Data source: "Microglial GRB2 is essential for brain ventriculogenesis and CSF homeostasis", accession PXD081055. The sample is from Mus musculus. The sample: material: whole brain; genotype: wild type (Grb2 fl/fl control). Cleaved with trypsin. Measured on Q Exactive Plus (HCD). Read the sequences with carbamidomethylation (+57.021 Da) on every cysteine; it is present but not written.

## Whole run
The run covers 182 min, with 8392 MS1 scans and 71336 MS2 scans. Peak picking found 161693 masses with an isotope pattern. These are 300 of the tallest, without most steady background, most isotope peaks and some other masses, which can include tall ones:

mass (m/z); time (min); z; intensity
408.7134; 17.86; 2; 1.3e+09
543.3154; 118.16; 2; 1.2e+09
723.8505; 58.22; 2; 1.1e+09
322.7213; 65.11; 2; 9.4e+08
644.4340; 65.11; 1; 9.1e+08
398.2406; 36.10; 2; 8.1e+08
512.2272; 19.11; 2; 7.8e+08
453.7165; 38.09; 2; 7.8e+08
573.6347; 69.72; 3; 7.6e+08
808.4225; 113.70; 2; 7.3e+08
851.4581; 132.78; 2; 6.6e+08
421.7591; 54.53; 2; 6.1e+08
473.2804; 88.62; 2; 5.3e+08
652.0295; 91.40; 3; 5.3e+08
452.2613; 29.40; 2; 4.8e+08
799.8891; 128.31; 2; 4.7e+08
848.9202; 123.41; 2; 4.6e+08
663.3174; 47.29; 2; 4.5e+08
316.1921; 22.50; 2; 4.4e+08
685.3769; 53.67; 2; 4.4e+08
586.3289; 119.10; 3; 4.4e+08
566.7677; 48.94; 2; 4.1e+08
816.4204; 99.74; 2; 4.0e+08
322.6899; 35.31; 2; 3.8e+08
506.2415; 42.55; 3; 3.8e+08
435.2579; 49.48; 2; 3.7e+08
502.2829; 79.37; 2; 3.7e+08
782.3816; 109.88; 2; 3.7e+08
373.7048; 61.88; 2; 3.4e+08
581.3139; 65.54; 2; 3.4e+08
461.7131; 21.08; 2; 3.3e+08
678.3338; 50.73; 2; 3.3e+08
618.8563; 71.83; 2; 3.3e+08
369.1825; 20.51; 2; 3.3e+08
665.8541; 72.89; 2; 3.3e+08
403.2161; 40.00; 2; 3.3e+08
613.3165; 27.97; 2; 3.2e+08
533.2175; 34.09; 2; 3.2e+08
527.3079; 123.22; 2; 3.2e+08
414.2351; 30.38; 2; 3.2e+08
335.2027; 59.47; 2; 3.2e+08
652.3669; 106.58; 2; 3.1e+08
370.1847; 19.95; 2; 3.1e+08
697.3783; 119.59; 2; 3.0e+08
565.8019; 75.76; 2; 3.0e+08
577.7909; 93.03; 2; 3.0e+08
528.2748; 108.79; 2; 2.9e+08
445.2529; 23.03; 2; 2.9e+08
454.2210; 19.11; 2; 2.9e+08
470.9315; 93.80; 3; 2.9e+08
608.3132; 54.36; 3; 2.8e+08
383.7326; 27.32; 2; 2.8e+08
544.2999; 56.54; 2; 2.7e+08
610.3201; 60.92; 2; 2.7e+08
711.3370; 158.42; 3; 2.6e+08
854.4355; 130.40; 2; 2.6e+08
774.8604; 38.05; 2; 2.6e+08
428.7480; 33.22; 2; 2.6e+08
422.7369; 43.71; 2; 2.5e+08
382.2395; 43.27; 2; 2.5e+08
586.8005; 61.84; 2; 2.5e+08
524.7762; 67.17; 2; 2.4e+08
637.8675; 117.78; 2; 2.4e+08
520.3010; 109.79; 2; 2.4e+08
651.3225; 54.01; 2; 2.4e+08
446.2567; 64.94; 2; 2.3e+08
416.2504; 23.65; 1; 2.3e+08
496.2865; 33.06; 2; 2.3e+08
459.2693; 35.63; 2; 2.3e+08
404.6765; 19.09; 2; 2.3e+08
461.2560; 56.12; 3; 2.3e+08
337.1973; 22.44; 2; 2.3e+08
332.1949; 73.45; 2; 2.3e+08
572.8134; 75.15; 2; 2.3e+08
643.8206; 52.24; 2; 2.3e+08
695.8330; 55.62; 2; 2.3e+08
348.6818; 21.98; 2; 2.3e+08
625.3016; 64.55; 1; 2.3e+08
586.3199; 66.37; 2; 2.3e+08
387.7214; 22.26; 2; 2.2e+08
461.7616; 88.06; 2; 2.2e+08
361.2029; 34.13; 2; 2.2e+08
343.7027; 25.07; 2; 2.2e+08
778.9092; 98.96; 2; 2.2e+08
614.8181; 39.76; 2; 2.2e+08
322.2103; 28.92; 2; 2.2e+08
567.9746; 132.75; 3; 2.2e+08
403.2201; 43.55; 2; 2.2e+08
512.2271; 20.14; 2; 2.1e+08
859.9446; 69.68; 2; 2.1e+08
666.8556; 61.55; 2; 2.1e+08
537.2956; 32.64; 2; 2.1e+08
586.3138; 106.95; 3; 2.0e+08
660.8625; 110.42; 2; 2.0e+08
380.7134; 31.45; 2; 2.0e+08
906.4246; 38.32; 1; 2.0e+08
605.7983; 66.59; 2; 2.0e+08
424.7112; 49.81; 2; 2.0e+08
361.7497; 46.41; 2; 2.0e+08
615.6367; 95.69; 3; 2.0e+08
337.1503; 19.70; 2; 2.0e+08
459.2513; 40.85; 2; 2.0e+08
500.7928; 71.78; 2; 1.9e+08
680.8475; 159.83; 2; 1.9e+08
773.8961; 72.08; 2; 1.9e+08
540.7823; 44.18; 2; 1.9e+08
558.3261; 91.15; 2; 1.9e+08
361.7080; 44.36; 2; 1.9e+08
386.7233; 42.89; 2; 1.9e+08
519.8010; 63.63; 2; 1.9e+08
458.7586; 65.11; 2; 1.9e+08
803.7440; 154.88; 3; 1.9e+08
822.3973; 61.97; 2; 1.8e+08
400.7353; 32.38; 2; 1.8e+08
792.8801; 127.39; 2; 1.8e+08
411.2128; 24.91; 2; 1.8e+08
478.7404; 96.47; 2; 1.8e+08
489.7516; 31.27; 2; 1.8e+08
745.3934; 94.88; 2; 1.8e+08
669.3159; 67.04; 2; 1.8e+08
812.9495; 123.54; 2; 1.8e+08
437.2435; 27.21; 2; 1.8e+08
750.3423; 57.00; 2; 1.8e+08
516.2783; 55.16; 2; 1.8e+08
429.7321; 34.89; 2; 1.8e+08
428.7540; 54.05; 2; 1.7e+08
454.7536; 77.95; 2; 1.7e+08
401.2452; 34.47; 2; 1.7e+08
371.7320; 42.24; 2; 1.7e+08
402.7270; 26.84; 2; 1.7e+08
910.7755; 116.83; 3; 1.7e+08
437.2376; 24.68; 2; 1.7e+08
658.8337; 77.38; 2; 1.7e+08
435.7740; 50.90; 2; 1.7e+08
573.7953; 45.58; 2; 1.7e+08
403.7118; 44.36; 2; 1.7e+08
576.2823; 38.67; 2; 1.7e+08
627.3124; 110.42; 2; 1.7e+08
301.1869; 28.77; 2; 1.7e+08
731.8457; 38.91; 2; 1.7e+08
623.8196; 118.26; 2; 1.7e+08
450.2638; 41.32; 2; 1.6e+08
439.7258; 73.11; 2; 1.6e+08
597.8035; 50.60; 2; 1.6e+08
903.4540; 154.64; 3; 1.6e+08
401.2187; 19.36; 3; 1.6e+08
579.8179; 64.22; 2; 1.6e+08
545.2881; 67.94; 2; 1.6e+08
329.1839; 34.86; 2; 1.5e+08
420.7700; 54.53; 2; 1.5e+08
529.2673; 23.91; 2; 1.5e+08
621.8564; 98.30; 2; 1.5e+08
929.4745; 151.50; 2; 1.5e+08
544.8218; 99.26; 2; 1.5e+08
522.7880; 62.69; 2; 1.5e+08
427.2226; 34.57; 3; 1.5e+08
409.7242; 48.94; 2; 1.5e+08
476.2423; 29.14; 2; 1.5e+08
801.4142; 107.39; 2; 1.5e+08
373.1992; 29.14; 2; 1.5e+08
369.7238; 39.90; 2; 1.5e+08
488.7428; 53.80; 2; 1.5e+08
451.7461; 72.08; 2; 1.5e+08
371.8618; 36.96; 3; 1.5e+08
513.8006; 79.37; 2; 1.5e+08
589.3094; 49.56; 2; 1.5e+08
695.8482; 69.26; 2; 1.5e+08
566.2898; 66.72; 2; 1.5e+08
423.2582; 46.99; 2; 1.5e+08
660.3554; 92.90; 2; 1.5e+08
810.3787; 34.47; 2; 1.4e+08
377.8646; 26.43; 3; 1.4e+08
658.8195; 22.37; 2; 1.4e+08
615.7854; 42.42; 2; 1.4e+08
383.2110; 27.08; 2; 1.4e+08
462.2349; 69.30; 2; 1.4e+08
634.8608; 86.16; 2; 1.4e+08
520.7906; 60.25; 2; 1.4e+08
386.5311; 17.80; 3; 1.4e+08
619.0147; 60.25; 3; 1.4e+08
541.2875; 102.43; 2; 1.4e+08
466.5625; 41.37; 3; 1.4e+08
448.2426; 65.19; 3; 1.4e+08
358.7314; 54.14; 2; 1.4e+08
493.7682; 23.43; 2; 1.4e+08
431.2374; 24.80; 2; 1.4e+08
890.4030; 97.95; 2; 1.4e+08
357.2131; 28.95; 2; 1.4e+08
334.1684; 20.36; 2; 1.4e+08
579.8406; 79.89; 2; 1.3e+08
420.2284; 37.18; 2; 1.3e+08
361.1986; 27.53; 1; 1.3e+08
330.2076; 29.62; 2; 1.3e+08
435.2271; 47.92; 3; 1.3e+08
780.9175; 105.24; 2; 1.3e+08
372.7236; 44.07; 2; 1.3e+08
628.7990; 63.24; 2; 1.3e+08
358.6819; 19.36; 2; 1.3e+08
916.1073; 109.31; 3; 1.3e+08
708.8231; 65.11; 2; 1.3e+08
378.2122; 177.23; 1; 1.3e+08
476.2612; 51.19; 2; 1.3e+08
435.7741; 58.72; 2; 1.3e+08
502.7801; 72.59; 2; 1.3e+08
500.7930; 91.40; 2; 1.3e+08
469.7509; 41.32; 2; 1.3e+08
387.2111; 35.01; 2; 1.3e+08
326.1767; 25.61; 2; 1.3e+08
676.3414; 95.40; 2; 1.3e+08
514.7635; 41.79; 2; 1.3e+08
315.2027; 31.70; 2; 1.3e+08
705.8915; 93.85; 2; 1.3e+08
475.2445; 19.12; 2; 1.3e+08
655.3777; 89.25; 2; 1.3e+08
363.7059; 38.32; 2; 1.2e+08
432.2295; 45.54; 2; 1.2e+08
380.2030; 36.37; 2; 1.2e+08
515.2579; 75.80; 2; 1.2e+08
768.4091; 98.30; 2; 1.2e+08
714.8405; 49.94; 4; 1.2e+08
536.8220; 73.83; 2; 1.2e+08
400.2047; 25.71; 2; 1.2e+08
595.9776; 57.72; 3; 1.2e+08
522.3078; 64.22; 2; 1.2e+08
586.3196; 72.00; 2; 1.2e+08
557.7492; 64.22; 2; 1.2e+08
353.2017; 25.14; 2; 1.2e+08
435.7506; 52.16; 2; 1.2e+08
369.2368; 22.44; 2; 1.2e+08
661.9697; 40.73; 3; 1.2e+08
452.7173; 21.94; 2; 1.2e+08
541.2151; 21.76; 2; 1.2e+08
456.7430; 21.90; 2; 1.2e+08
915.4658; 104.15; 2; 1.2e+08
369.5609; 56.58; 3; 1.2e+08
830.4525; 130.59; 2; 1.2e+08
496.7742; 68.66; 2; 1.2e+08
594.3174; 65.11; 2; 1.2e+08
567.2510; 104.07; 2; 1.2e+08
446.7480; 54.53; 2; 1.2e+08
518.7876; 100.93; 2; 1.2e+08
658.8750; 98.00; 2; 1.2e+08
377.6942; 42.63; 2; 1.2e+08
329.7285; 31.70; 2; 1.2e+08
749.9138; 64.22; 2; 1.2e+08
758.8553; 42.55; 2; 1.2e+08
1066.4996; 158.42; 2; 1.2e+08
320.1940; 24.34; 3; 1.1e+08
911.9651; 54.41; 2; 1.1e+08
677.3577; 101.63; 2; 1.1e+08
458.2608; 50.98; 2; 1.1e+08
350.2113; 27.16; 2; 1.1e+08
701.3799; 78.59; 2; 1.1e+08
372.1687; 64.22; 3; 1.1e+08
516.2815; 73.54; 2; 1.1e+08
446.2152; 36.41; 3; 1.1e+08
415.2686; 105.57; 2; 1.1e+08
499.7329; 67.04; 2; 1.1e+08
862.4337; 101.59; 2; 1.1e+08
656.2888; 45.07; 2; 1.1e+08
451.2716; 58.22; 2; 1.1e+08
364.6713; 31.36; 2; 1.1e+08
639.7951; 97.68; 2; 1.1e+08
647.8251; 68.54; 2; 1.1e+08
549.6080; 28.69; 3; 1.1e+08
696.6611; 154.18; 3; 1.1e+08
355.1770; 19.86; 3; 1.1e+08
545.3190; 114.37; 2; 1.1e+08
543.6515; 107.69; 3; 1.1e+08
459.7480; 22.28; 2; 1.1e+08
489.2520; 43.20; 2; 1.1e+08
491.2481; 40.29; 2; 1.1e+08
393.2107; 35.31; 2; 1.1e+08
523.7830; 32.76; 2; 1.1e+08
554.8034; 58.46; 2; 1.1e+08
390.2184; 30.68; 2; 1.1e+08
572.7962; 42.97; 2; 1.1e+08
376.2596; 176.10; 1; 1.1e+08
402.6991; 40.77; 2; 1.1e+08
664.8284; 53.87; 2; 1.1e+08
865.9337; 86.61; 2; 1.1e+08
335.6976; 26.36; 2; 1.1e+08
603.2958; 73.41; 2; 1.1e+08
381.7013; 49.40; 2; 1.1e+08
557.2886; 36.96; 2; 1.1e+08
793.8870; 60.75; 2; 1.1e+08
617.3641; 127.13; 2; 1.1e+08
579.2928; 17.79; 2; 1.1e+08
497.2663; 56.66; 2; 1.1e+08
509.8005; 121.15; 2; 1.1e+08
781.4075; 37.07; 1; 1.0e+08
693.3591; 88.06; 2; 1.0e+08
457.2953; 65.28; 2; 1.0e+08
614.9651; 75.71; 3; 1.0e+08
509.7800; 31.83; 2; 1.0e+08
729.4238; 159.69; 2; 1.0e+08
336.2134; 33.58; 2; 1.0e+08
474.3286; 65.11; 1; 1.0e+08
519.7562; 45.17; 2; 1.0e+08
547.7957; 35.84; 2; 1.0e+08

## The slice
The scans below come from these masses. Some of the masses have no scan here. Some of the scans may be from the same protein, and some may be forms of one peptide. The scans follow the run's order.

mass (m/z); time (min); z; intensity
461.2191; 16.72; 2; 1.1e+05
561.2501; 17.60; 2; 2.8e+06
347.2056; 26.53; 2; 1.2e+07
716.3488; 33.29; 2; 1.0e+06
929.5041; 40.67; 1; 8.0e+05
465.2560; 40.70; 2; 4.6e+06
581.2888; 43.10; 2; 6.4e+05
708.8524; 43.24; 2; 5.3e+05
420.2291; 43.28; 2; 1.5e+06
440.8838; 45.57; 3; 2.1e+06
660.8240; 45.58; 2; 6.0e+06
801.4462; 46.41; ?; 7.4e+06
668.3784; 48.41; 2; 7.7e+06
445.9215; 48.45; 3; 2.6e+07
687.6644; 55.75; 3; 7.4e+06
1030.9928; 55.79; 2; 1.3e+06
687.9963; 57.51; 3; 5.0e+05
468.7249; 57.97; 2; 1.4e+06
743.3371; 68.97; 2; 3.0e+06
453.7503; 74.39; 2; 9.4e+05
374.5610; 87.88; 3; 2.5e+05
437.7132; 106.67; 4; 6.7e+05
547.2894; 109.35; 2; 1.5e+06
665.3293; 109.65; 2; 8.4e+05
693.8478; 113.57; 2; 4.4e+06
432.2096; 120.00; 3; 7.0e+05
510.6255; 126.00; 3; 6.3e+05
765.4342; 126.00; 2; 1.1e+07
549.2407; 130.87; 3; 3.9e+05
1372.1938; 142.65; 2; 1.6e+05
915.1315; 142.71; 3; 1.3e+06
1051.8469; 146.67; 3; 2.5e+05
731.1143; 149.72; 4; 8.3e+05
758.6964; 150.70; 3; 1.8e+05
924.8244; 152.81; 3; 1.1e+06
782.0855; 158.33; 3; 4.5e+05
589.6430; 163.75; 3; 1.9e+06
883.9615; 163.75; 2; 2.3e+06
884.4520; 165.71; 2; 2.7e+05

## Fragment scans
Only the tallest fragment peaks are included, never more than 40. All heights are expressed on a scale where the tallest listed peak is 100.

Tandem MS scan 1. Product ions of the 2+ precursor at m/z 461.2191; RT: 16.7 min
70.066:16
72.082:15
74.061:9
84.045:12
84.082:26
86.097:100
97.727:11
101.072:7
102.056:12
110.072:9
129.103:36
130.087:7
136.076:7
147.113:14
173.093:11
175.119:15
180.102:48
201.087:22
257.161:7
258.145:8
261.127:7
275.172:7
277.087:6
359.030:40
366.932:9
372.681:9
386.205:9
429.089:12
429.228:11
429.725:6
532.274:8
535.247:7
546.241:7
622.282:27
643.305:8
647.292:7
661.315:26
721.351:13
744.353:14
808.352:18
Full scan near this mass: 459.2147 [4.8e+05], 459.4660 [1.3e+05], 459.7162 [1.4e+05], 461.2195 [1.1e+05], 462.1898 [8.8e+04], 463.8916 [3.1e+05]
Peptide: IM(+15.99)EEQQK - 0.99
Marked peaks: 84.05 Imm-E-H2O; 84.08 Imm-K-NH3; 86.10 Imm-L/I; 101.07 Imm-Q; 102.06 Imm-E; 129.10 y1-H2O; 130.09 y1-NH3; 147.11 y1; 257.16 y2-H2O; 258.15 y2-NH3; 261.13 b2; 275.17 y2; 386.21 y3-NH3; 532.27 y4; 643.31 y5-H2O; 661.32 y5; 744.35 y6-CH4SO; 808.35 y6

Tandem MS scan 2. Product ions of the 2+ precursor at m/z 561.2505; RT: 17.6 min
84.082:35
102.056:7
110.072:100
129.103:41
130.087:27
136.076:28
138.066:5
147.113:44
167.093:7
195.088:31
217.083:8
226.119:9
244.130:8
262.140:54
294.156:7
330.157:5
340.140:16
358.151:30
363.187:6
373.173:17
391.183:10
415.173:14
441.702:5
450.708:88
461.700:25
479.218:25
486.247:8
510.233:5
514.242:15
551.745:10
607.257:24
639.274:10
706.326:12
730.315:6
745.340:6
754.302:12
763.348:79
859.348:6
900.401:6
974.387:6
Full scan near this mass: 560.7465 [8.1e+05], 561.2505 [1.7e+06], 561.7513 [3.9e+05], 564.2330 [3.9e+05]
Peptide: YGHGVSEEDK at M+1 - 0.90; else KDDEEKDDK - 0.05
The evidence is split between these peptides.
Marked peaks (first sequence): 84.08 Imm-K-NH3; 102.06 Imm-E; 110.07 Imm-H; 129.10 y1-H2O; 130.09 y1-NH3; 136.08 Imm-Y; 147.11 y1; 167.09 int. GH-CO; 195.09 int. GH; 217.08 int. SE; 244.13 y2-H2O; 262.14 y2; 294.16 int. HGV; 330.16 a3; 340.14 b3-H2O; 358.15 b3; 373.17 y3-H2O; 391.18 y3; 415.17 b4; 441.70 y8-H2O++; 450.71 y8++; 479.22 y9++; 486.25 a5; 514.24 b5; 551.75 parent-H2O++; 607.26 y5; 706.33 y6; 730.32 b7; 745.34 y7-H2O; 763.35 y7; 900.40 y8; 974.39 b9

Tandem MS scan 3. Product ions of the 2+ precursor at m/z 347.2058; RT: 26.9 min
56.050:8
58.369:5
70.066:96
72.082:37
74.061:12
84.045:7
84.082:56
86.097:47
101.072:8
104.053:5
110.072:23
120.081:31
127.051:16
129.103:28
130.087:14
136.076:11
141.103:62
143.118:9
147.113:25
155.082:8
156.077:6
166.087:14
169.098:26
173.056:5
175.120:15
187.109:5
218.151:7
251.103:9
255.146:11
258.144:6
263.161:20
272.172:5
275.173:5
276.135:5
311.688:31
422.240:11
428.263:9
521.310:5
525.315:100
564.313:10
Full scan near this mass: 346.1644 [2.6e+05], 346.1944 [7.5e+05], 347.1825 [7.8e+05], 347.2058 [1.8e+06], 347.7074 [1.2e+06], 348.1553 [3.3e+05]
Peptide: APPGVPR - 0.98
Marked peaks: 70.07 Imm-P; 72.08 Imm-V; 141.10 a2; 155.08 int. PG; 169.10 b2; 175.12 y1; 255.15 y2-NH3; 263.16 y5++; 272.17 y2; 311.69 y6++; 422.24 b5; 428.26 y4; 525.32 y5

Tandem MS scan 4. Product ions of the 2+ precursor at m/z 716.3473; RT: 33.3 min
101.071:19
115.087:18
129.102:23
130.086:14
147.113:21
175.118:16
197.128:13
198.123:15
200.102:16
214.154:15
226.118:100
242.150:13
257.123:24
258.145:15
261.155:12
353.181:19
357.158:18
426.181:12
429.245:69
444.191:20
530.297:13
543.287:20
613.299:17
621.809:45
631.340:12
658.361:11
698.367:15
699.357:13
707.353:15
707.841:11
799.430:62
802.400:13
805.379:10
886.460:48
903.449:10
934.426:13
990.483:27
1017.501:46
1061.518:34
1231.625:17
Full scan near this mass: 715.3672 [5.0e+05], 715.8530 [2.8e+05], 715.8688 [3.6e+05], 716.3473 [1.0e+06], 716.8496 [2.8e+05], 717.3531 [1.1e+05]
Peptide: QLQQECEQLQK - 0.90
Marked peaks: 101.07 a1; 129.10 y1-H2O; 130.09 y1-NH3; 147.11 y1; 214.15 a2; 242.15 b2; 258.15 y2-NH3; 353.18 b3-NH3; 707.35 parent-H2O++; 707.84 parent-NH3++; 805.38 y6; 934.43 y7

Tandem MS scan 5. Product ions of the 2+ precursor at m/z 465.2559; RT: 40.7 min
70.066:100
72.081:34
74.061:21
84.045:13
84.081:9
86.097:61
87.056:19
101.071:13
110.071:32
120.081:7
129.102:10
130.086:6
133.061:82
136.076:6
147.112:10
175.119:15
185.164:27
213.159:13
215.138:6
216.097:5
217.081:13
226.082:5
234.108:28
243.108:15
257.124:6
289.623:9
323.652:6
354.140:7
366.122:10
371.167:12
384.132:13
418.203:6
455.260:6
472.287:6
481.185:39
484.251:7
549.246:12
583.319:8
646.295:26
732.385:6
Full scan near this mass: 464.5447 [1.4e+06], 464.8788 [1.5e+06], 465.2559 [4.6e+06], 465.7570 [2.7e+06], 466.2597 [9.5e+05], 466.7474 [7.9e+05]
Peptide: VLNQQLTN - 0.99
Marked peaks: 72.08 Imm-V; 74.06 Imm-T; 84.05 Imm-Q-NH3; 86.10 Imm-L/I; 87.06 Imm-N; 101.07 Imm-Q; 133.06 y1; 185.16 a2; 213.16 b2; 216.10 y2-H2O; 217.08 y2-NH3; 234.11 y2; 371.17 int. NQQ; 455.26 b4; 484.25 int. LNQQ; 583.32 b5

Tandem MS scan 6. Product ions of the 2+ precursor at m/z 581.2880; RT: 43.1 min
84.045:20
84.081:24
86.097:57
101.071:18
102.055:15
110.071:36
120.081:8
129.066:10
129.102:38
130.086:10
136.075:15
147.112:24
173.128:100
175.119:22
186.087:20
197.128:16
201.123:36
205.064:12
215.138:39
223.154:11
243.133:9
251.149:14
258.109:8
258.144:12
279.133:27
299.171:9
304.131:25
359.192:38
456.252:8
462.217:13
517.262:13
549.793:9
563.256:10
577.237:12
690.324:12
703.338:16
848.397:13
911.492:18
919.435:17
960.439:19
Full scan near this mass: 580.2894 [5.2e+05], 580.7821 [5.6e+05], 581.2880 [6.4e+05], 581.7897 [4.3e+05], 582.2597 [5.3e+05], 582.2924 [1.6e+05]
Peptide: ELAGTLDGEEK - 0.99
Marked peaks: 84.05 Imm-E-H2O; 84.08 Imm-K-NH3; 86.10 Imm-L/I; 102.06 a1; 129.10 y1-H2O; 130.09 y1-NH3; 147.11 y1; 215.14 a2; 243.13 b2; 258.14 y2-H2O; 462.22 y4; 690.32 y6; 848.40 y8; 919.44 y9

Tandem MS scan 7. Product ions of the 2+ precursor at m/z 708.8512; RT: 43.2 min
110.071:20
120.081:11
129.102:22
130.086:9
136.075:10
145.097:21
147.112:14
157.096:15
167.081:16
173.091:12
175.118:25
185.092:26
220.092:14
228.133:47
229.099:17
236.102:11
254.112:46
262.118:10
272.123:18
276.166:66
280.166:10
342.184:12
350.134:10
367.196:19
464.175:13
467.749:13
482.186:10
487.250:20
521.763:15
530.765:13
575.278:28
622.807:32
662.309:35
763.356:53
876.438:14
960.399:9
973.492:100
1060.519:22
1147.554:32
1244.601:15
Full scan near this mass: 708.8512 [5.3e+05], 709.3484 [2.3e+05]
Peptide: TAPSSPLTSPSDTR - 0.99
Marked peaks: 145.10 a2; 157.10 int. PS-CO; 167.08 int. PS-H2O; 173.09 b2; 175.12 y1; 185.09 int. PS; 254.11 int. PSS-H2O; 272.12 int. PSS; 276.17 y2; 487.25 y9++; 521.76 y10-H2O++; 530.77 y10++; 575.28 y5; 622.81 y12++; 662.31 y6; 763.36 y7; 876.44 y8; 973.49 y9; 1060.52 y10; 1147.55 y11; 1244.60 y12

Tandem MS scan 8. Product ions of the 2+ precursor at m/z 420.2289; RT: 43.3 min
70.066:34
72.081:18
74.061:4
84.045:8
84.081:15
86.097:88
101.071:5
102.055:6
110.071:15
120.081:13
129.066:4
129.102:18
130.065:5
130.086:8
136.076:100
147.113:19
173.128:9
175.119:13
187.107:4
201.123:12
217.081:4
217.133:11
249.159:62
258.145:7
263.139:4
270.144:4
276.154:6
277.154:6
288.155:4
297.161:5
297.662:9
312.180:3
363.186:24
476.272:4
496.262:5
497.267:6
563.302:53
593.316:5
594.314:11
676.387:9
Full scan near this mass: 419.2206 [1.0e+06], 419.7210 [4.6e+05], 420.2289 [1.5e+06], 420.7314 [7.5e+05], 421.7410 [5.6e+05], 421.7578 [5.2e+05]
Peptide: YISLSEK - 0.98
Marked peaks: 84.05 Imm-E-H2O; 84.08 Imm-K-NH3; 86.10 Imm-L/I; 102.06 Imm-E; 129.10 y1-H2O; 130.09 y1-NH3; 136.08 Imm-Y; 147.11 y1; 173.13 int. IS-CO; 201.12 int. IS; 217.08 int. SE; 249.16 a2; 258.15 y2-H2O; 270.14 int. SLS-H2O; 276.15 y2; 277.15 b2; 288.16 int. SLS; 363.19 y3; 476.27 y4; 563.30 y5; 676.39 y6

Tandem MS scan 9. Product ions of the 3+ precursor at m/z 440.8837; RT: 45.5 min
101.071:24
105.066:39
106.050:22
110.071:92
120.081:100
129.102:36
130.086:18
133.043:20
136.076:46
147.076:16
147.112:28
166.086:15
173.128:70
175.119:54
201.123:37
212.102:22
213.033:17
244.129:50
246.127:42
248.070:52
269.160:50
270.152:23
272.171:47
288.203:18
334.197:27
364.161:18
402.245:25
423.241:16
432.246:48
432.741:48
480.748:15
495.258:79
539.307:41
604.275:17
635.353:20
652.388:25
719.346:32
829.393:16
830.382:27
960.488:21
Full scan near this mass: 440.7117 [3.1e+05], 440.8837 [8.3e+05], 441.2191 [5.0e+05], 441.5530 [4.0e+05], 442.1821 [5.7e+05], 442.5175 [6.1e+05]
Peptide: LSCLQSHPEHI - 0.99
Marked peaks: 101.07 Imm-Q; 110.07 Imm-H; 133.04 Imm-C(cam); 173.13 a2; 201.12 b2; 269.16 y2; 364.16 int. HPE; 480.75 y8++; 495.26 y4; 604.28 y10++; 719.35 y6; 829.39 y7-H2O; 830.38 y7-NH3; 960.49 y8

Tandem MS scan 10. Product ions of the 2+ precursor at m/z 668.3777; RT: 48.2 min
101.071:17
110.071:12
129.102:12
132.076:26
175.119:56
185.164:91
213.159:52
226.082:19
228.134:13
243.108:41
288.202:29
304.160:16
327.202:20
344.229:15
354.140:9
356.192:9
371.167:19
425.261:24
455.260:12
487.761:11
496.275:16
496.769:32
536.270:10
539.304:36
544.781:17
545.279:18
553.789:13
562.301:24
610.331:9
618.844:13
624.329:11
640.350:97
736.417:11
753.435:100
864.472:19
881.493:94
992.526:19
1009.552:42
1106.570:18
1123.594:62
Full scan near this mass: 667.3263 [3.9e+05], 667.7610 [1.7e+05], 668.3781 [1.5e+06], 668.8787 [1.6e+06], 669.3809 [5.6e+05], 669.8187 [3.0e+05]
Compared with scan 5, the neutral mass is about 406.24 Da heavier. The peaks in common include that scan's b2 and b4. Shifted by that mass: that scan's y1 to 539.30 (y4 here), y2 to 640.35 (y5 here).
Peptide: VLNQQLTNHIR - 0.99
Marked peaks: 101.07 Imm-Q; 110.07 Imm-H; 175.12 y1; 185.16 a2; 213.16 b2; 228.13 int. LN; 243.11 int. NQ; 288.20 y2; 327.20 b3; 356.19 int. LNQ; 371.17 int. NQQ; 425.26 y3; 455.26 b4; 496.28 y8-H2O++; 496.77 y8-NH3++; 539.30 y4; 553.79 y9-NH3++; 562.30 y9++; 610.33 y10-NH3++; 618.84 y10++; 640.35 y5; 753.44 y6; 864.47 y7-NH3; 881.49 y7; 992.53 y8-NH3; 1009.55 y8; 1106.57 y9-NH3; 1123.59 y9

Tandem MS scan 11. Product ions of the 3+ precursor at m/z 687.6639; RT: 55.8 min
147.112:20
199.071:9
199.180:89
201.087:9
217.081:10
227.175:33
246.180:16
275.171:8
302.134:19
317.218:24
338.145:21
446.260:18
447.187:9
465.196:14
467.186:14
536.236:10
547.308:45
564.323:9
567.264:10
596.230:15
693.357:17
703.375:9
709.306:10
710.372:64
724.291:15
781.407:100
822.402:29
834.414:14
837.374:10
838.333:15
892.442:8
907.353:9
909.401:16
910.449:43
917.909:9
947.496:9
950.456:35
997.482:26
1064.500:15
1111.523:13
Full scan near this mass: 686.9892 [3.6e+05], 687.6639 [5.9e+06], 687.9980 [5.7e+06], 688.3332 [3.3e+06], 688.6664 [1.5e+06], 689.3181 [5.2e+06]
Peptide: LLEAHEEQNSEAYTEAVK - 0.99
Marked peaks: 147.11 y1; 199.07 int. SE-H2O; 199.18 a2; 201.09 int. EA; 217.08 int. SE; 227.18 b2; 246.18 y2; 302.13 int. TEA; 317.22 y3; 338.15 int. EAH; 446.26 y4; 465.20 int. EAYT; 467.19 int. EAHE; 547.31 y5; 567.26 b10-H2O++; 693.36 b6; 710.37 y6; 781.41 y7; 822.40 b7; 892.44 y8-H2O; 909.40 y16-NH3++; 910.45 y8; 917.91 y16++; 950.46 b8; 997.48 y9; 1064.50 b9; 1111.52 y10

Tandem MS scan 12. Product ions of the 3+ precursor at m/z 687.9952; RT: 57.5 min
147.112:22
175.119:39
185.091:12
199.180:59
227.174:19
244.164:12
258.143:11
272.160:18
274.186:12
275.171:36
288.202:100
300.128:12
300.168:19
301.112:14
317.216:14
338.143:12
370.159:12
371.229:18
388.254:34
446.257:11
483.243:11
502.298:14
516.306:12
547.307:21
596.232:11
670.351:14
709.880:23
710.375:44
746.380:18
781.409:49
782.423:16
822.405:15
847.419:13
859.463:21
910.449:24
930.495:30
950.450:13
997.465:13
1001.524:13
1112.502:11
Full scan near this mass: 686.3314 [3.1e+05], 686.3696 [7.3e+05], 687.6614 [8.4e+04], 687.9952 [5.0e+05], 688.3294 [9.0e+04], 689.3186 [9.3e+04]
Against scan 11, this peptide measures about 0.99 Da heavier. Recurring here: scan 11's y1, y3, y4, y5, y6, y7, y8 and y9. Shifted by that mass: scan 11's y10 to 1112.50.
Peptide: LLEAHEEQN(+0.98)SEAYTEAVK - 0.70; else LLEAHEEQNSEAYTEAVK at M+1 - 0.30
The 1 Da shift has two readings: isotope or deamidation.
Marked peaks (first sequence): 147.11 y1; 199.18 a2; 227.17 b2; 317.22 y3; 338.14 int. EAH; 446.26 y4; 547.31 y5; 710.38 y6; 781.41 y7; 822.41 b7; 910.45 y8; 950.45 b8; 997.47 y9; 1112.50 y10

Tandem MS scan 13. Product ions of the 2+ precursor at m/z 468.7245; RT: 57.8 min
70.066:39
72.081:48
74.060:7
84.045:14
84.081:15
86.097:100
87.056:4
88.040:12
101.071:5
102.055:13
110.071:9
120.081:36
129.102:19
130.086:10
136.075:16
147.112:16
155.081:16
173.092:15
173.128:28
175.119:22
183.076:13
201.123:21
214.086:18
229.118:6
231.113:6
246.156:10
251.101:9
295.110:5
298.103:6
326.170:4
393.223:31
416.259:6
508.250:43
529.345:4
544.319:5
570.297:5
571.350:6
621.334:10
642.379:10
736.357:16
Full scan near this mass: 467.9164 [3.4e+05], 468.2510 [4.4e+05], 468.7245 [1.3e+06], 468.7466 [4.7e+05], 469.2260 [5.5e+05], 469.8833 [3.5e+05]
Peptide: EADLDFAR - 0.99
Marked peaks: 84.05 Imm-E-H2O; 86.10 Imm-L/I; 88.04 Imm-D; 102.06 a1; 120.08 Imm-F; 173.09 a2; 175.12 y1; 183.08 b2-H2O; 201.12 int. DL-CO; 229.12 int. DL; 246.16 y2; 298.10 b3-H2O; 393.22 y3; 508.25 y4; 621.33 y5; 736.36 y6

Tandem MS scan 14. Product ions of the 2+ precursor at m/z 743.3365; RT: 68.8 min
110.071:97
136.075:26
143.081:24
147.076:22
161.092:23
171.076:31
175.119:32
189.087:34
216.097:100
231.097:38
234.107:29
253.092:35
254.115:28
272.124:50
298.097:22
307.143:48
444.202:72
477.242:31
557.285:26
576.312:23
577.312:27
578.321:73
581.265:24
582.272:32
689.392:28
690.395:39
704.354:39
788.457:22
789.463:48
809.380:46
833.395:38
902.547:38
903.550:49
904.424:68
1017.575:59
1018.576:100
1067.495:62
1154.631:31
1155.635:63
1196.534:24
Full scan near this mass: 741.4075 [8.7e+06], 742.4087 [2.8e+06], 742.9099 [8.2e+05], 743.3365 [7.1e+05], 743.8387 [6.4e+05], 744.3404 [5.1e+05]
Peptide: STTEYAEFLHCK - 0.99
Marked peaks: 110.07 Imm-H; 136.08 Imm-Y; 161.09 a2; 171.08 b2-H2O; 189.09 b2; 272.12 b3-H2O; 307.14 y2; 444.20 y3; 557.29 y4; 581.27 b10-H2O++; 704.35 y5; 833.40 y6; 904.42 y7; 1067.50 y8; 1196.53 y9

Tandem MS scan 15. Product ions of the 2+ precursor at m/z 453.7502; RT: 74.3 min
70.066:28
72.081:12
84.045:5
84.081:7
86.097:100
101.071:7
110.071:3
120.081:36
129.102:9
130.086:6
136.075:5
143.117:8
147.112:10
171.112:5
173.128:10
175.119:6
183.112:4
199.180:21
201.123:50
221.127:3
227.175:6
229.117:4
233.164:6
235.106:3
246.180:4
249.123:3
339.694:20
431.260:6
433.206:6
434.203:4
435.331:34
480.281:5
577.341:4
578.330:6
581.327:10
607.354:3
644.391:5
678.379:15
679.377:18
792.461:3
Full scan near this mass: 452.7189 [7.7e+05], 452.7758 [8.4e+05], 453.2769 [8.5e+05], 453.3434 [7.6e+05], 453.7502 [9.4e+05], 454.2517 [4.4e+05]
Peptide: DLPTSFVK - 0.99
Marked peaks: 70.07 Imm-P; 72.08 Imm-V; 84.08 Imm-K-NH3; 86.10 Imm-L/I; 120.08 Imm-F; 129.10 y1-H2O; 130.09 y1-NH3; 147.11 y1; 201.12 a2; 229.12 b2; 235.11 int. SF; 246.18 y2; 339.69 y6++; 433.21 int. PTSF; 480.28 y4; 581.33 y5; 678.38 y6

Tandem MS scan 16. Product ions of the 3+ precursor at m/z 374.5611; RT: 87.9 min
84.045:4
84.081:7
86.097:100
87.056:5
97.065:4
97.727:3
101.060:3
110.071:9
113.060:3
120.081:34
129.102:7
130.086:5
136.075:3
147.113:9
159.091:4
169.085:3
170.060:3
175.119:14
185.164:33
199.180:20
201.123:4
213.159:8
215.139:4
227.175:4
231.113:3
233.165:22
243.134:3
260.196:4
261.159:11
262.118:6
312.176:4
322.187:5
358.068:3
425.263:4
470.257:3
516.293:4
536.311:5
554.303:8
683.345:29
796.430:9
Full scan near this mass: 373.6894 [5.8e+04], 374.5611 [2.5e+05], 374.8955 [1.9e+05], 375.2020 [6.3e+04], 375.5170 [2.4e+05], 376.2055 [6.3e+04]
Peptide: LVLIEELHR - 0.99
Marked peaks: 84.05 Imm-E-H2O; 86.10 Imm-L/I; 110.07 Imm-H; 175.12 y1; 185.16 a2; 199.18 int. LI-CO; 213.16 b2; 215.14 int. IE-CO; 227.18 int. LI; 243.13 int. IE; 312.18 y2; 425.26 y3; 554.30 y4; 683.35 y5; 796.43 y6

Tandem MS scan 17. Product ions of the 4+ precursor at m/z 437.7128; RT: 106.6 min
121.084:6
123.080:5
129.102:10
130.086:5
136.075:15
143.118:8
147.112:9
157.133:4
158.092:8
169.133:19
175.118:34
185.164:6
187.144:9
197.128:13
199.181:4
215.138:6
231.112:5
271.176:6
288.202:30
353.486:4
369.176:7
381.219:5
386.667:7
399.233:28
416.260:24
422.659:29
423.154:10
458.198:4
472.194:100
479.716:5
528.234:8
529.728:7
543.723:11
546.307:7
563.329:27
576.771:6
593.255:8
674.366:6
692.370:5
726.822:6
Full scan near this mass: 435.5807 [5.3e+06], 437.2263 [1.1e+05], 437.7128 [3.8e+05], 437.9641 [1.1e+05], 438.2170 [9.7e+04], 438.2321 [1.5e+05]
Peptide: VPVGDQPPDIEFQIR plus a calcium ion in place of two protons (+37.947 Da), site not determined - 0.90
Marked peaks: 158.09 y1-NH3; 169.13 a2; 175.12 y1; 197.13 b2; 271.18 y2-NH3; 288.20 y2; 369.18 int. PVGD; 399.23 y3-NH3; 416.26 y3; 479.72 y7++; 546.31 y4-NH3; 563.33 y4; 576.77 y9++; 674.37 y5-H2O; 692.37 y5; 726.82 y12++

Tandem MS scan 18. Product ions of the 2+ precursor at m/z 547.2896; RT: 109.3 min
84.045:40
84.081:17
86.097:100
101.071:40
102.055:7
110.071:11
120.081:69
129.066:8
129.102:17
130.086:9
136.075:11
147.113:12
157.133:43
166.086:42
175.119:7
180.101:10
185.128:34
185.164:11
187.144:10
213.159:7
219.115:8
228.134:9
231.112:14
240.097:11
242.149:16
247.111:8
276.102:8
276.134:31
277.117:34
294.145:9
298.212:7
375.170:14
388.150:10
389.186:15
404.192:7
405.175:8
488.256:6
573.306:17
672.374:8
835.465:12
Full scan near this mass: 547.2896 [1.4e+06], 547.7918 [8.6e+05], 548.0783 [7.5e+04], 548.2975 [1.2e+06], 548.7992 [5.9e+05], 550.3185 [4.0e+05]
Peptide: ALLQM(+15.99)VQQF - 0.99
Marked peaks: 84.05 Imm-Q-NH3; 86.10 Imm-L/I; 101.07 Imm-Q; 120.08 Imm-F; 157.13 a2; 166.09 y1; 185.13 b2; 219.12 int. M(+15.99)V-CO; 228.13 int. VQ; 242.15 int. LQ; 247.11 int. M(+15.99)V; 276.10 int. QM(+15.99); 276.13 y2-H2O; 277.12 y2-NH3; 294.15 y2; 298.21 b3; 375.17 int. QM(+15.99)V; 389.19 int. LQM(+15.99); 404.19 y3-H2O; 405.18 y3-NH3; 488.26 int. LQM(+15.99)V; 573.31 b5; 672.37 b6

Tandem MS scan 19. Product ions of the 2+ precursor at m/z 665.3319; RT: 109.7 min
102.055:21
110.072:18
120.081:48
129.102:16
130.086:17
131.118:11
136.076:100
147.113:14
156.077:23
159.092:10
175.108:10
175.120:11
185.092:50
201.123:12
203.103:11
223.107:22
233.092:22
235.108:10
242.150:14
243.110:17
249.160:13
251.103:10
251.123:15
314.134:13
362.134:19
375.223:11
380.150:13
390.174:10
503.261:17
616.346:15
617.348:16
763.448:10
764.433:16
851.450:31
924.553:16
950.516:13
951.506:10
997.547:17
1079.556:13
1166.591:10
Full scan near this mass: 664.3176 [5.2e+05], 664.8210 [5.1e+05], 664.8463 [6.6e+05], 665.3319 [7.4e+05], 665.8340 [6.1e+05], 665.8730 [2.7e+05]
Peptide: YSEVSFLELDK - 0.99
Marked peaks: 102.06 Imm-E; 120.08 Imm-F; 129.10 y1-H2O; 130.09 y1-NH3; 136.08 Imm-Y; 147.11 y1; 223.11 a2; 233.09 b2-H2O; 235.11 int. SF; 251.10 b2; 362.13 b3-H2O; 375.22 y3; 380.15 b3; 617.35 y5; 851.45 y7; 950.52 y8; 1079.56 y9; 1166.59 y10

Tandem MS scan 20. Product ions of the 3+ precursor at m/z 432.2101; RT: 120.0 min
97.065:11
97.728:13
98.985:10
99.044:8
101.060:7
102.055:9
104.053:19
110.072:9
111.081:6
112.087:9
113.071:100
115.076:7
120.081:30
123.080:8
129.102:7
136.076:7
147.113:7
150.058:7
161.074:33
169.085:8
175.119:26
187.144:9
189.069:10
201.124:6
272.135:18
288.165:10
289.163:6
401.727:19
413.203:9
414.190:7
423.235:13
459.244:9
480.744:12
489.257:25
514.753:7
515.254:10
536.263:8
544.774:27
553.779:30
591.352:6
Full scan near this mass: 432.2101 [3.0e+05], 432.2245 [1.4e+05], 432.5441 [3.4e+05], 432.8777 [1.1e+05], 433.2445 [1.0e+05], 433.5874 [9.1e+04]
Peptide: GMEDLIPLVNR with a calcium ion in place of two protons (+37.947 Da); the site is not settled - 0.25
Marked peaks: 102.06 Imm-E; 104.05 Imm-M; 112.09 Imm-R-NH3; 161.07 a2; 175.12 y1; 189.07 b2; 272.14 y2-NH3; 289.16 y2; 413.20 y10+++; 480.74 y8-NH3++; 489.26 y8++; 544.77 y9-H2O++; 553.78 y9++

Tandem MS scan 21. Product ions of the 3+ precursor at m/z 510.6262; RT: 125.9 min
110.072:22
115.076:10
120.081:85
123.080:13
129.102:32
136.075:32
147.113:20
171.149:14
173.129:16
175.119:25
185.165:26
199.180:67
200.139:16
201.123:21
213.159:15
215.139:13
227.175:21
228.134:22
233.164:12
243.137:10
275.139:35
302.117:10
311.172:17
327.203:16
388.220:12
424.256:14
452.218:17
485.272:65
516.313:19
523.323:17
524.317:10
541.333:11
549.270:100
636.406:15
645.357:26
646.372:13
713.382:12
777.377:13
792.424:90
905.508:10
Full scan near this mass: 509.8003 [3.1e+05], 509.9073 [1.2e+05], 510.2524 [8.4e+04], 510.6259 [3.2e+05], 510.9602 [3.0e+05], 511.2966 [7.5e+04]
Peptide: VLNLTLVDLPGM(+15.99)TK - 0.99
Marked peaks: 129.10 y1-H2O; 147.11 y1; 185.17 a2; 213.16 b2; 243.14 y5-CH4SO++; 275.14 y5++; 302.12 int. PGM(+15.99); 327.20 b3; 388.22 y4-CH4SO; 452.22 y4; 485.27 y5-CH4SO; 523.32 b5-H2O; 541.33 b5; 549.27 y5; 636.41 b6-H2O; 713.38 y7-CH4SO; 777.38 y7

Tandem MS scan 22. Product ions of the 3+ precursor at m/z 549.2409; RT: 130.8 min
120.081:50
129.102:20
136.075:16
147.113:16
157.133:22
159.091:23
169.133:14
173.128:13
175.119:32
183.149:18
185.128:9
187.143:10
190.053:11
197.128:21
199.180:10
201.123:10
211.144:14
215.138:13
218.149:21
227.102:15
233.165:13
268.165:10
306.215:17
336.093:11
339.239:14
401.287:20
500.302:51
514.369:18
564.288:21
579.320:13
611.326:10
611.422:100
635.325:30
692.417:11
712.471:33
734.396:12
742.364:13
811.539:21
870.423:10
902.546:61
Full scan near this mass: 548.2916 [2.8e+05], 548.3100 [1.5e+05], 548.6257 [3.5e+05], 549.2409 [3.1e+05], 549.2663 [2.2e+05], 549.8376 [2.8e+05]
Peptide: unidentified

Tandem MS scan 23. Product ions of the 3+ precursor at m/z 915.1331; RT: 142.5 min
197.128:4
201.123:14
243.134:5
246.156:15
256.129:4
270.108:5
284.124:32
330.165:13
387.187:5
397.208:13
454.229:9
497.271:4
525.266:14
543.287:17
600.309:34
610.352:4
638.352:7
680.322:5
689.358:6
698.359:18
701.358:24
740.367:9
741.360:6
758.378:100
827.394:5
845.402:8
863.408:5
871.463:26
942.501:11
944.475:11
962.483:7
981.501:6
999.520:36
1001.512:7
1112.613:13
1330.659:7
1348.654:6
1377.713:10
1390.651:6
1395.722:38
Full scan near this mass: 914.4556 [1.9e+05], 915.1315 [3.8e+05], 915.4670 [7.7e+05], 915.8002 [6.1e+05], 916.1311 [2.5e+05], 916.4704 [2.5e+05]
Peptide: SIELDGTFVGTEVPGELGALGTGPAEAR - 0.99
Marked peaks: 197.13 int. VP; 201.12 b2; 243.13 int. IE; 246.16 y2; 256.13 int. TGP; 284.12 int. PGE; 330.17 b3; 387.19 int. LDGT; 397.21 int. PGEL; 454.23 int. PGELG; 525.27 int. PGELGA; 543.29 y5; 600.31 y6; 689.36 y15-H2O++; 698.36 y15++; 701.36 y7; 740.37 y8-H2O; 741.36 y8-NH3; 758.38 y8; 845.40 b8-H2O; 863.41 b8; 871.46 y9; 942.50 y10; 944.48 b9-H2O; 962.48 b9; 981.50 y11-H2O; 999.52 y11; 1112.61 y12; 1330.66 b13-H2O; 1348.65 b13; 1377.71 y15-H2O; 1395.72 y15

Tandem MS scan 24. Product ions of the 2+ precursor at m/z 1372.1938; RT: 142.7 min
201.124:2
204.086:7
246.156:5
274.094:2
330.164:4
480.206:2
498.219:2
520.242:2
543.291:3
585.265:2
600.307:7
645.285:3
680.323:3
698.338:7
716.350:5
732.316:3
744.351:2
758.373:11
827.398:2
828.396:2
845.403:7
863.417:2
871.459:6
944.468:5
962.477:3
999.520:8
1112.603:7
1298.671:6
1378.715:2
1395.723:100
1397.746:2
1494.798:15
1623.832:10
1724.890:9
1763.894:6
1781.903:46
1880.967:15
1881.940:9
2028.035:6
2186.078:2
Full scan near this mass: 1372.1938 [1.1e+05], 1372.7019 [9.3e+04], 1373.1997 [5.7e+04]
Same neutral mass as scan 23, in a different charge state and at about the same time. The peaks in common include scan 23's y2, y5, y6, y8, y9, y11, y12 and y15.
Peptide: SIELDGTFVGTEVPGELGALGTGPAEAR - 0.99
Marked peaks: 201.12 b2; 246.16 y2; 330.16 b3; 543.29 y5; 600.31 y6; 698.34 b7-H2O; 716.35 b7; 758.37 y8; 845.40 b8-H2O; 863.42 b8; 871.46 y9; 944.47 b9-H2O; 962.48 b9; 999.52 y11; 1112.60 y12; 1298.67 y14; 1378.72 y15-NH3; 1395.72 y15; 1494.80 y16; 1623.83 y17; 1724.89 y18; 1763.89 y19-H2O; 1781.90 y19; 1880.97 y20; 2028.04 y21; 2186.08 y23

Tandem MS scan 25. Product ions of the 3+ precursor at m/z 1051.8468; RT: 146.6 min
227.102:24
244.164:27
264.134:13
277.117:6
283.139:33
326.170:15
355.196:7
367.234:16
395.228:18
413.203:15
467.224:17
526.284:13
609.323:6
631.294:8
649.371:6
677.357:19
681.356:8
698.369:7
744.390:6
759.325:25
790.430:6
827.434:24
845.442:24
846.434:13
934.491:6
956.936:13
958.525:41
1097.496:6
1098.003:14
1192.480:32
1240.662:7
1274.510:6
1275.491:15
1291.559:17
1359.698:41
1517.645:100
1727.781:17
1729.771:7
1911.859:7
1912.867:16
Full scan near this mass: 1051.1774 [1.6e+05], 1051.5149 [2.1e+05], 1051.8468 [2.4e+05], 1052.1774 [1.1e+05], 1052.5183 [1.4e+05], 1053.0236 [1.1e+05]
Peptide: TPDSLIAFIPGQPSPIPEVSEESEEEEPK at M+2 - 0.90
Marked peaks: 227.10 int. PE; 244.16 y2; 283.14 int. PGQ; 326.17 int. PEV; 355.20 y3-H2O; 395.23 int. PSPI; 413.20 int. PDSL; 467.22 int. PGQPS; 526.28 int. PDSLI; 609.32 b6-H2O; 631.29 y5; 698.37 b7; 759.33 y13++; 827.43 b8-H2O; 845.44 b8; 958.53 b9; 1097.50 y20++; 1098.00 y20++ 13C; 1192.48 y10; 1240.66 b12; 1274.51 y11-NH3; 1291.56 y11; 1517.65 y13; 1727.78 y15; 1911.86 y17; 1912.87 y17 13C

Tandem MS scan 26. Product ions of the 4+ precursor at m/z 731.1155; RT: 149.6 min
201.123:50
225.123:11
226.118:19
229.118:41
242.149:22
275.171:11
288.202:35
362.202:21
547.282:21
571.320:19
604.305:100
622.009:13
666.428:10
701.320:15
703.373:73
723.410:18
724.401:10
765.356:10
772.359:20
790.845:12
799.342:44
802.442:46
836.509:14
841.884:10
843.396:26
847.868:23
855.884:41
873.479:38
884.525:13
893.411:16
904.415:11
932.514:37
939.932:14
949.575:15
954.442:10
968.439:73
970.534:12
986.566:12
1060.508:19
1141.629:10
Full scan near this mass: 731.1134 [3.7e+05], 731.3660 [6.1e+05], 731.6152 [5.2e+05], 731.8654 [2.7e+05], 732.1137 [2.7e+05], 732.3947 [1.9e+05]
Peptide: LQDAFSAIGQNADLDLPQIAVVGGQSAGK plus a potassium ion in place of a proton (+37.956 Da), site not determined - 0.40
Marked peaks: 225.12 b2-NH3; 242.15 b2; 275.17 y3; 362.20 y4; 547.28 y6; 604.31 y7; 703.37 y8; 802.44 y9; 873.48 y10; 986.57 y11

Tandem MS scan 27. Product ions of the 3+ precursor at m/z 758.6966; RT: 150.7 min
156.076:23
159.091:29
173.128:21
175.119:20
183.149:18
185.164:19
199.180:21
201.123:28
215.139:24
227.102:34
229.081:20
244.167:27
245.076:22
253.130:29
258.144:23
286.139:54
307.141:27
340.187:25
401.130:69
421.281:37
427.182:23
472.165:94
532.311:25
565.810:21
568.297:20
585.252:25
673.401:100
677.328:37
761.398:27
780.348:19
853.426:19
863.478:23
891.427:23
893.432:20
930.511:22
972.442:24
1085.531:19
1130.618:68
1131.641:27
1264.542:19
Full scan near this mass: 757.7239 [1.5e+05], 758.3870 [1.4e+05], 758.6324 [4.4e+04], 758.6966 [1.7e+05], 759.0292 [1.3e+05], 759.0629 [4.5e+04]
Peptide: EDLSLPELLDEEDVLQECK - 0.90
Marked peaks: 245.08 b2; 307.14 y2; 427.18 b4-H2O; 677.33 y5; 891.43 y7; 1264.54 y10

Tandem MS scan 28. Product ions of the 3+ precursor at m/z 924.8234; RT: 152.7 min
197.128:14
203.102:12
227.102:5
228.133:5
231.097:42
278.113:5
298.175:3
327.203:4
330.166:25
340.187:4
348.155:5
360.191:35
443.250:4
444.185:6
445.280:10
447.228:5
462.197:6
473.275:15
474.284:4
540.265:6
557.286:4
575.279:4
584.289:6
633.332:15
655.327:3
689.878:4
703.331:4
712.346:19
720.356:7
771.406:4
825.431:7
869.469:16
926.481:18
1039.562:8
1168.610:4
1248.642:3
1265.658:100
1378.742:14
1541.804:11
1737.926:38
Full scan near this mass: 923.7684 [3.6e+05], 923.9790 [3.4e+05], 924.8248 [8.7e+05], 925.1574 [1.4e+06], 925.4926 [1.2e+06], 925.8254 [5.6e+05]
Peptide: TEVLNYTTIPVYLPEITIGAHQGSR - 0.99
Marked peaks: 197.13 int. PV; 203.10 a2; 227.10 int. PE; 228.13 int. LN; 231.10 b2; 278.11 int. NY; 327.20 int. VLN; 330.17 b3; 340.19 int. LPE; 360.19 int. PVY; 443.25 b4; 447.23 y4; 473.28 int. IPVY; 540.27 b5-NH3; 584.29 y5; 633.33 y12++; 655.33 y6; 689.88 y13++; 703.33 b6-NH3; 712.35 y7; 720.36 b6; 771.41 y14++; 825.43 y8; 869.47 y16++; 926.48 y9; 1039.56 y10; 1168.61 y11; 1248.64 y12-NH3; 1265.66 y12; 1378.74 y13; 1541.80 y14; 1737.93 y16

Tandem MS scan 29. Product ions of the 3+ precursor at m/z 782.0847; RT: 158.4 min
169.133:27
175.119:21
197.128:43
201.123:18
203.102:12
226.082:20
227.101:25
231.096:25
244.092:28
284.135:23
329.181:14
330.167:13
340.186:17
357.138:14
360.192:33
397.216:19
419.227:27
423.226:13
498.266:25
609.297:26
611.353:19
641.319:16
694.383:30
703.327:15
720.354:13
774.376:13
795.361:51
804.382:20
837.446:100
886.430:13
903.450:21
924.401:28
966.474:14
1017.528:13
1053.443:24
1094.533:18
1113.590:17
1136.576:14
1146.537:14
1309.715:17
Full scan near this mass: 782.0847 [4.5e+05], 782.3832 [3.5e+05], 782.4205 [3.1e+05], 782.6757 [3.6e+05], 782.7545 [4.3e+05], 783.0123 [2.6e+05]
Compared with scan 28, the neutral mass is about 428.22 Da lighter. The peaks in common include that scan's b2, b3 and b6. Moved by the same mass: scan 28's y7 to 284.14 (y3 here), y8 to 397.22 (y4 here), y9 to 498.27 (y5 here), y10 to 611.35 (y6 here), y12 to 837.45 (y8 here).
Peptide: TEVLNYTTIPVYLPEITIGAH - 0.99
Marked peaks: 203.10 a2; 231.10 b2; 284.14 y3; 330.17 b3; 340.19 int. LPE; 360.19 int. PVY; 397.22 y4; 419.23 y8++; 498.27 y5; 611.35 y6; 703.33 b6-NH3; 720.35 b6; 804.38 b7-NH3; 837.45 y8; 1017.53 b9-H2O; 1113.59 y10; 1309.72 y12

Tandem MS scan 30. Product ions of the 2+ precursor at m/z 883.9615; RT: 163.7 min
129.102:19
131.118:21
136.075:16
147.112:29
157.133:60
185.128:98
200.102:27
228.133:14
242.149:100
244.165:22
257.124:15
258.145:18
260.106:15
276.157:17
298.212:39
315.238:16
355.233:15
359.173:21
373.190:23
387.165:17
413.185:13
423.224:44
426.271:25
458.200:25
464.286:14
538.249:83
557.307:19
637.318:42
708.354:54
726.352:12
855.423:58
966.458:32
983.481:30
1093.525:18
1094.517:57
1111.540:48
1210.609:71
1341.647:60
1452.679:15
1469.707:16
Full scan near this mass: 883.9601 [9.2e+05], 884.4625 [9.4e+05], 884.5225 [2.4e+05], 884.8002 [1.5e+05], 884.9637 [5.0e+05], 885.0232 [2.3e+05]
Peptide: ALLQMVQQFAVDFEK - 0.99
Marked peaks: 129.10 y1-H2O; 147.11 y1; 157.13 a2; 185.13 b2; 228.13 int. VQ; 242.15 int. LQ; 257.12 int. QQ; 258.15 y2-H2O; 260.11 int. QM; 276.16 y2; 298.21 b3; 355.23 int. LLQ; 359.17 int. QMV; 373.19 int. LQM; 423.22 y3; 426.27 b4; 538.25 y4; 557.31 b5; 637.32 y5; 708.35 y6; 726.35 y12-H2O++; 855.42 y7; 966.46 y8-NH3; 983.48 y8; 1093.53 y9-H2O; 1094.52 y9-NH3; 1111.54 y9; 1210.61 y10; 1341.65 y11; 1452.68 y12-NH3; 1469.71 y12

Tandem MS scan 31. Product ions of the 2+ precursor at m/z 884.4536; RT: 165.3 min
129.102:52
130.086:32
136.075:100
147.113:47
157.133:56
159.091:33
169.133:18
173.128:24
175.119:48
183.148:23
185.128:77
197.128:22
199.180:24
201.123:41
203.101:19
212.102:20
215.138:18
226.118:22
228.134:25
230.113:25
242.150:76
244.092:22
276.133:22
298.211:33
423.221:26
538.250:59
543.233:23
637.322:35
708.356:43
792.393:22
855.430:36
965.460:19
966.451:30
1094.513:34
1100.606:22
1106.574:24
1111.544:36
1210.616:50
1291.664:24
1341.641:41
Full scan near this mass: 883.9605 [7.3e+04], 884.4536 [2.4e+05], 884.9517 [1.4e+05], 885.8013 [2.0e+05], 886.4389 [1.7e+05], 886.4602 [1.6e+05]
Against scan 30, the neutral mass is about 0.98 Da heavier. The peaks in common include scan 30's y3, y4, y5, y6, y7, y9, y10 and y11.
Peptide: ALLQ(+0.98)MVQQFAVDFEK - 0.95
Marked peaks: 129.10 y1-H2O; 130.09 y1-NH3; 147.11 y1; 157.13 a2; 185.13 b2; 228.13 int. VQ; 276.13 int. QF; 298.21 b3; 423.22 y3; 538.25 y4; 637.32 y5; 708.36 y6; 792.39 y13++; 855.43 y7; 965.46 y8-H2O; 966.45 y8-NH3; 1094.51 y9-NH3; 1111.54 y9; 1210.62 y10; 1341.64 y11

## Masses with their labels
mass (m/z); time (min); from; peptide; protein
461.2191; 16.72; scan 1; IM(+15.99)EEQQK; Naa35
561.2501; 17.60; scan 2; YGHGVSEEDK at M+1; -
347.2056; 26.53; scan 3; APPGVPR; a variant or close relative of Dnm1
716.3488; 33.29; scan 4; QLQQECEQLQK; Sik3
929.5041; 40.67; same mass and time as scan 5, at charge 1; VLNQQLTN; Dnm1 (or a close relative)
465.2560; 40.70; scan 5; VLNQQLTN; Dnm1 (or a close relative)
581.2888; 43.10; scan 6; ELAGTLDGEEK; Pbxip1
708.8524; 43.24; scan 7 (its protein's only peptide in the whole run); TAPSSPLTSPSDTR; Tex2 (rests on one peptide)
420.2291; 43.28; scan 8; YISLSEK; Pi4ka (or a close relative)
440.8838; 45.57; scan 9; LSCLQSHPEHI; Gpd1l
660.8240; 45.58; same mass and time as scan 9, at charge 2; LSCLQSHPEHI; Gpd1l
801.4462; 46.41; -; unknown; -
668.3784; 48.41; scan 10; VLNQQLTNHIR; Dnm1 (or a close relative)
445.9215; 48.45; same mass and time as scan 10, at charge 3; VLNQQLTNHIR; Dnm1 (or a close relative)
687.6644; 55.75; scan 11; LLEAHEEQNSEAYTEAVK; Napb
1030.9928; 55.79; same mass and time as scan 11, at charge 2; LLEAHEEQNSEAYTEAVK; Napb
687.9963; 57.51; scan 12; LLEAHEEQN(+0.98)SEAYTEAVK (uncertain); Napb
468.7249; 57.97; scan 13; EADLDFAR; Exoc4
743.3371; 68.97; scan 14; STTEYAEFLHCK; Dnm1
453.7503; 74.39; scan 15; DLPTSFVK; Pi4ka
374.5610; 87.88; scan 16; LVLIEELHR; Exoc4
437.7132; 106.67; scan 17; VPVGDQPPDIEFQIR and a calcium ion in place of two protons (+37.947 Da), position not fixed by the fragments; Dnm1
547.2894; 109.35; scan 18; ALLQM(+15.99)VQQF; Dnm1 (or a close relative)
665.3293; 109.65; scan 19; YSEVSFLELDK; Nrbp2
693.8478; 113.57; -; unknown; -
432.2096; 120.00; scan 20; GMEDLIPLVNR with a calcium ion in place of two protons (+37.947 Da); the site is not settled (only a guess); Dnm1, if the peptide is right
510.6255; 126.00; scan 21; VLNLTLVDLPGM(+15.99)TK; Dnm1
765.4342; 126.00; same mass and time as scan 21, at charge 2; VLNLTLVDLPGM(+15.99)TK; Dnm1
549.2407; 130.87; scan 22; unknown; -
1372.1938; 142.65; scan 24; SIELDGTFVGTEVPGELGALGTGPAEAR; Slc8a2
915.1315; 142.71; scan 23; SIELDGTFVGTEVPGELGALGTGPAEAR; Slc8a2
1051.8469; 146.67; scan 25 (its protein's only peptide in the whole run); TPDSLIAFIPGQPSPIPEVSEESEEEEPK at M+2; Ank3 (rests on one peptide)
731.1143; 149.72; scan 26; LQDAFSAIGQNADLDLPQIAVVGGQSAGK with a potassium ion in place of a proton (+37.956 Da); the site is not settled (only a guess); Dnm1, if the peptide is right
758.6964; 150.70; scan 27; EDLSLPELLDEEDVLQECK; Ppp6r1
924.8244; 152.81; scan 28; TEVLNYTTIPVYLPEITIGAHQGSR; Ndufa10
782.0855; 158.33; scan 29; TEVLNYTTIPVYLPEITIGAH; Ndufa10
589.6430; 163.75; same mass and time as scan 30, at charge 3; ALLQMVQQFAVDFEK; Dnm1 (or a close relative)
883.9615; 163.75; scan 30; ALLQMVQQFAVDFEK; Dnm1 (or a close relative)
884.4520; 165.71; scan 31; ALLQ(+0.98)MVQQFAVDFEK; Dnm1 (or a close relative)

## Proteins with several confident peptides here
- Scans 3, 5, 10, 14, 17, 18, 21, 30 and 31: 8 peptides of Dynamin-1 (Dnm1, P39053) or of its close relatives. Scans 20 and 26 may belong here too.
- Scans 8 and 15: 2 peptides of Phosphatidylinositol 4-kinase alpha (Pi4ka, E9Q3L2). These scans cover residues 393-400 and 1535-1541 of its 2105 residues. 1 of the peptides could also come from a close relative.
- Scans 13 and 16: 2 peptides of Exocyst complex component 4 (Exoc4, O35382). These scans cover residues 190-198 and 890-897 of its 975 residues.
- Scans 28 and 29: 2 peptides of NADH dehydrogenase [ubiquinone] 1 alpha subcomplex subunit 10, mitochondrial (Ndufa10, Q99LC3). These scans cover residues 302-326 of its 355 residues.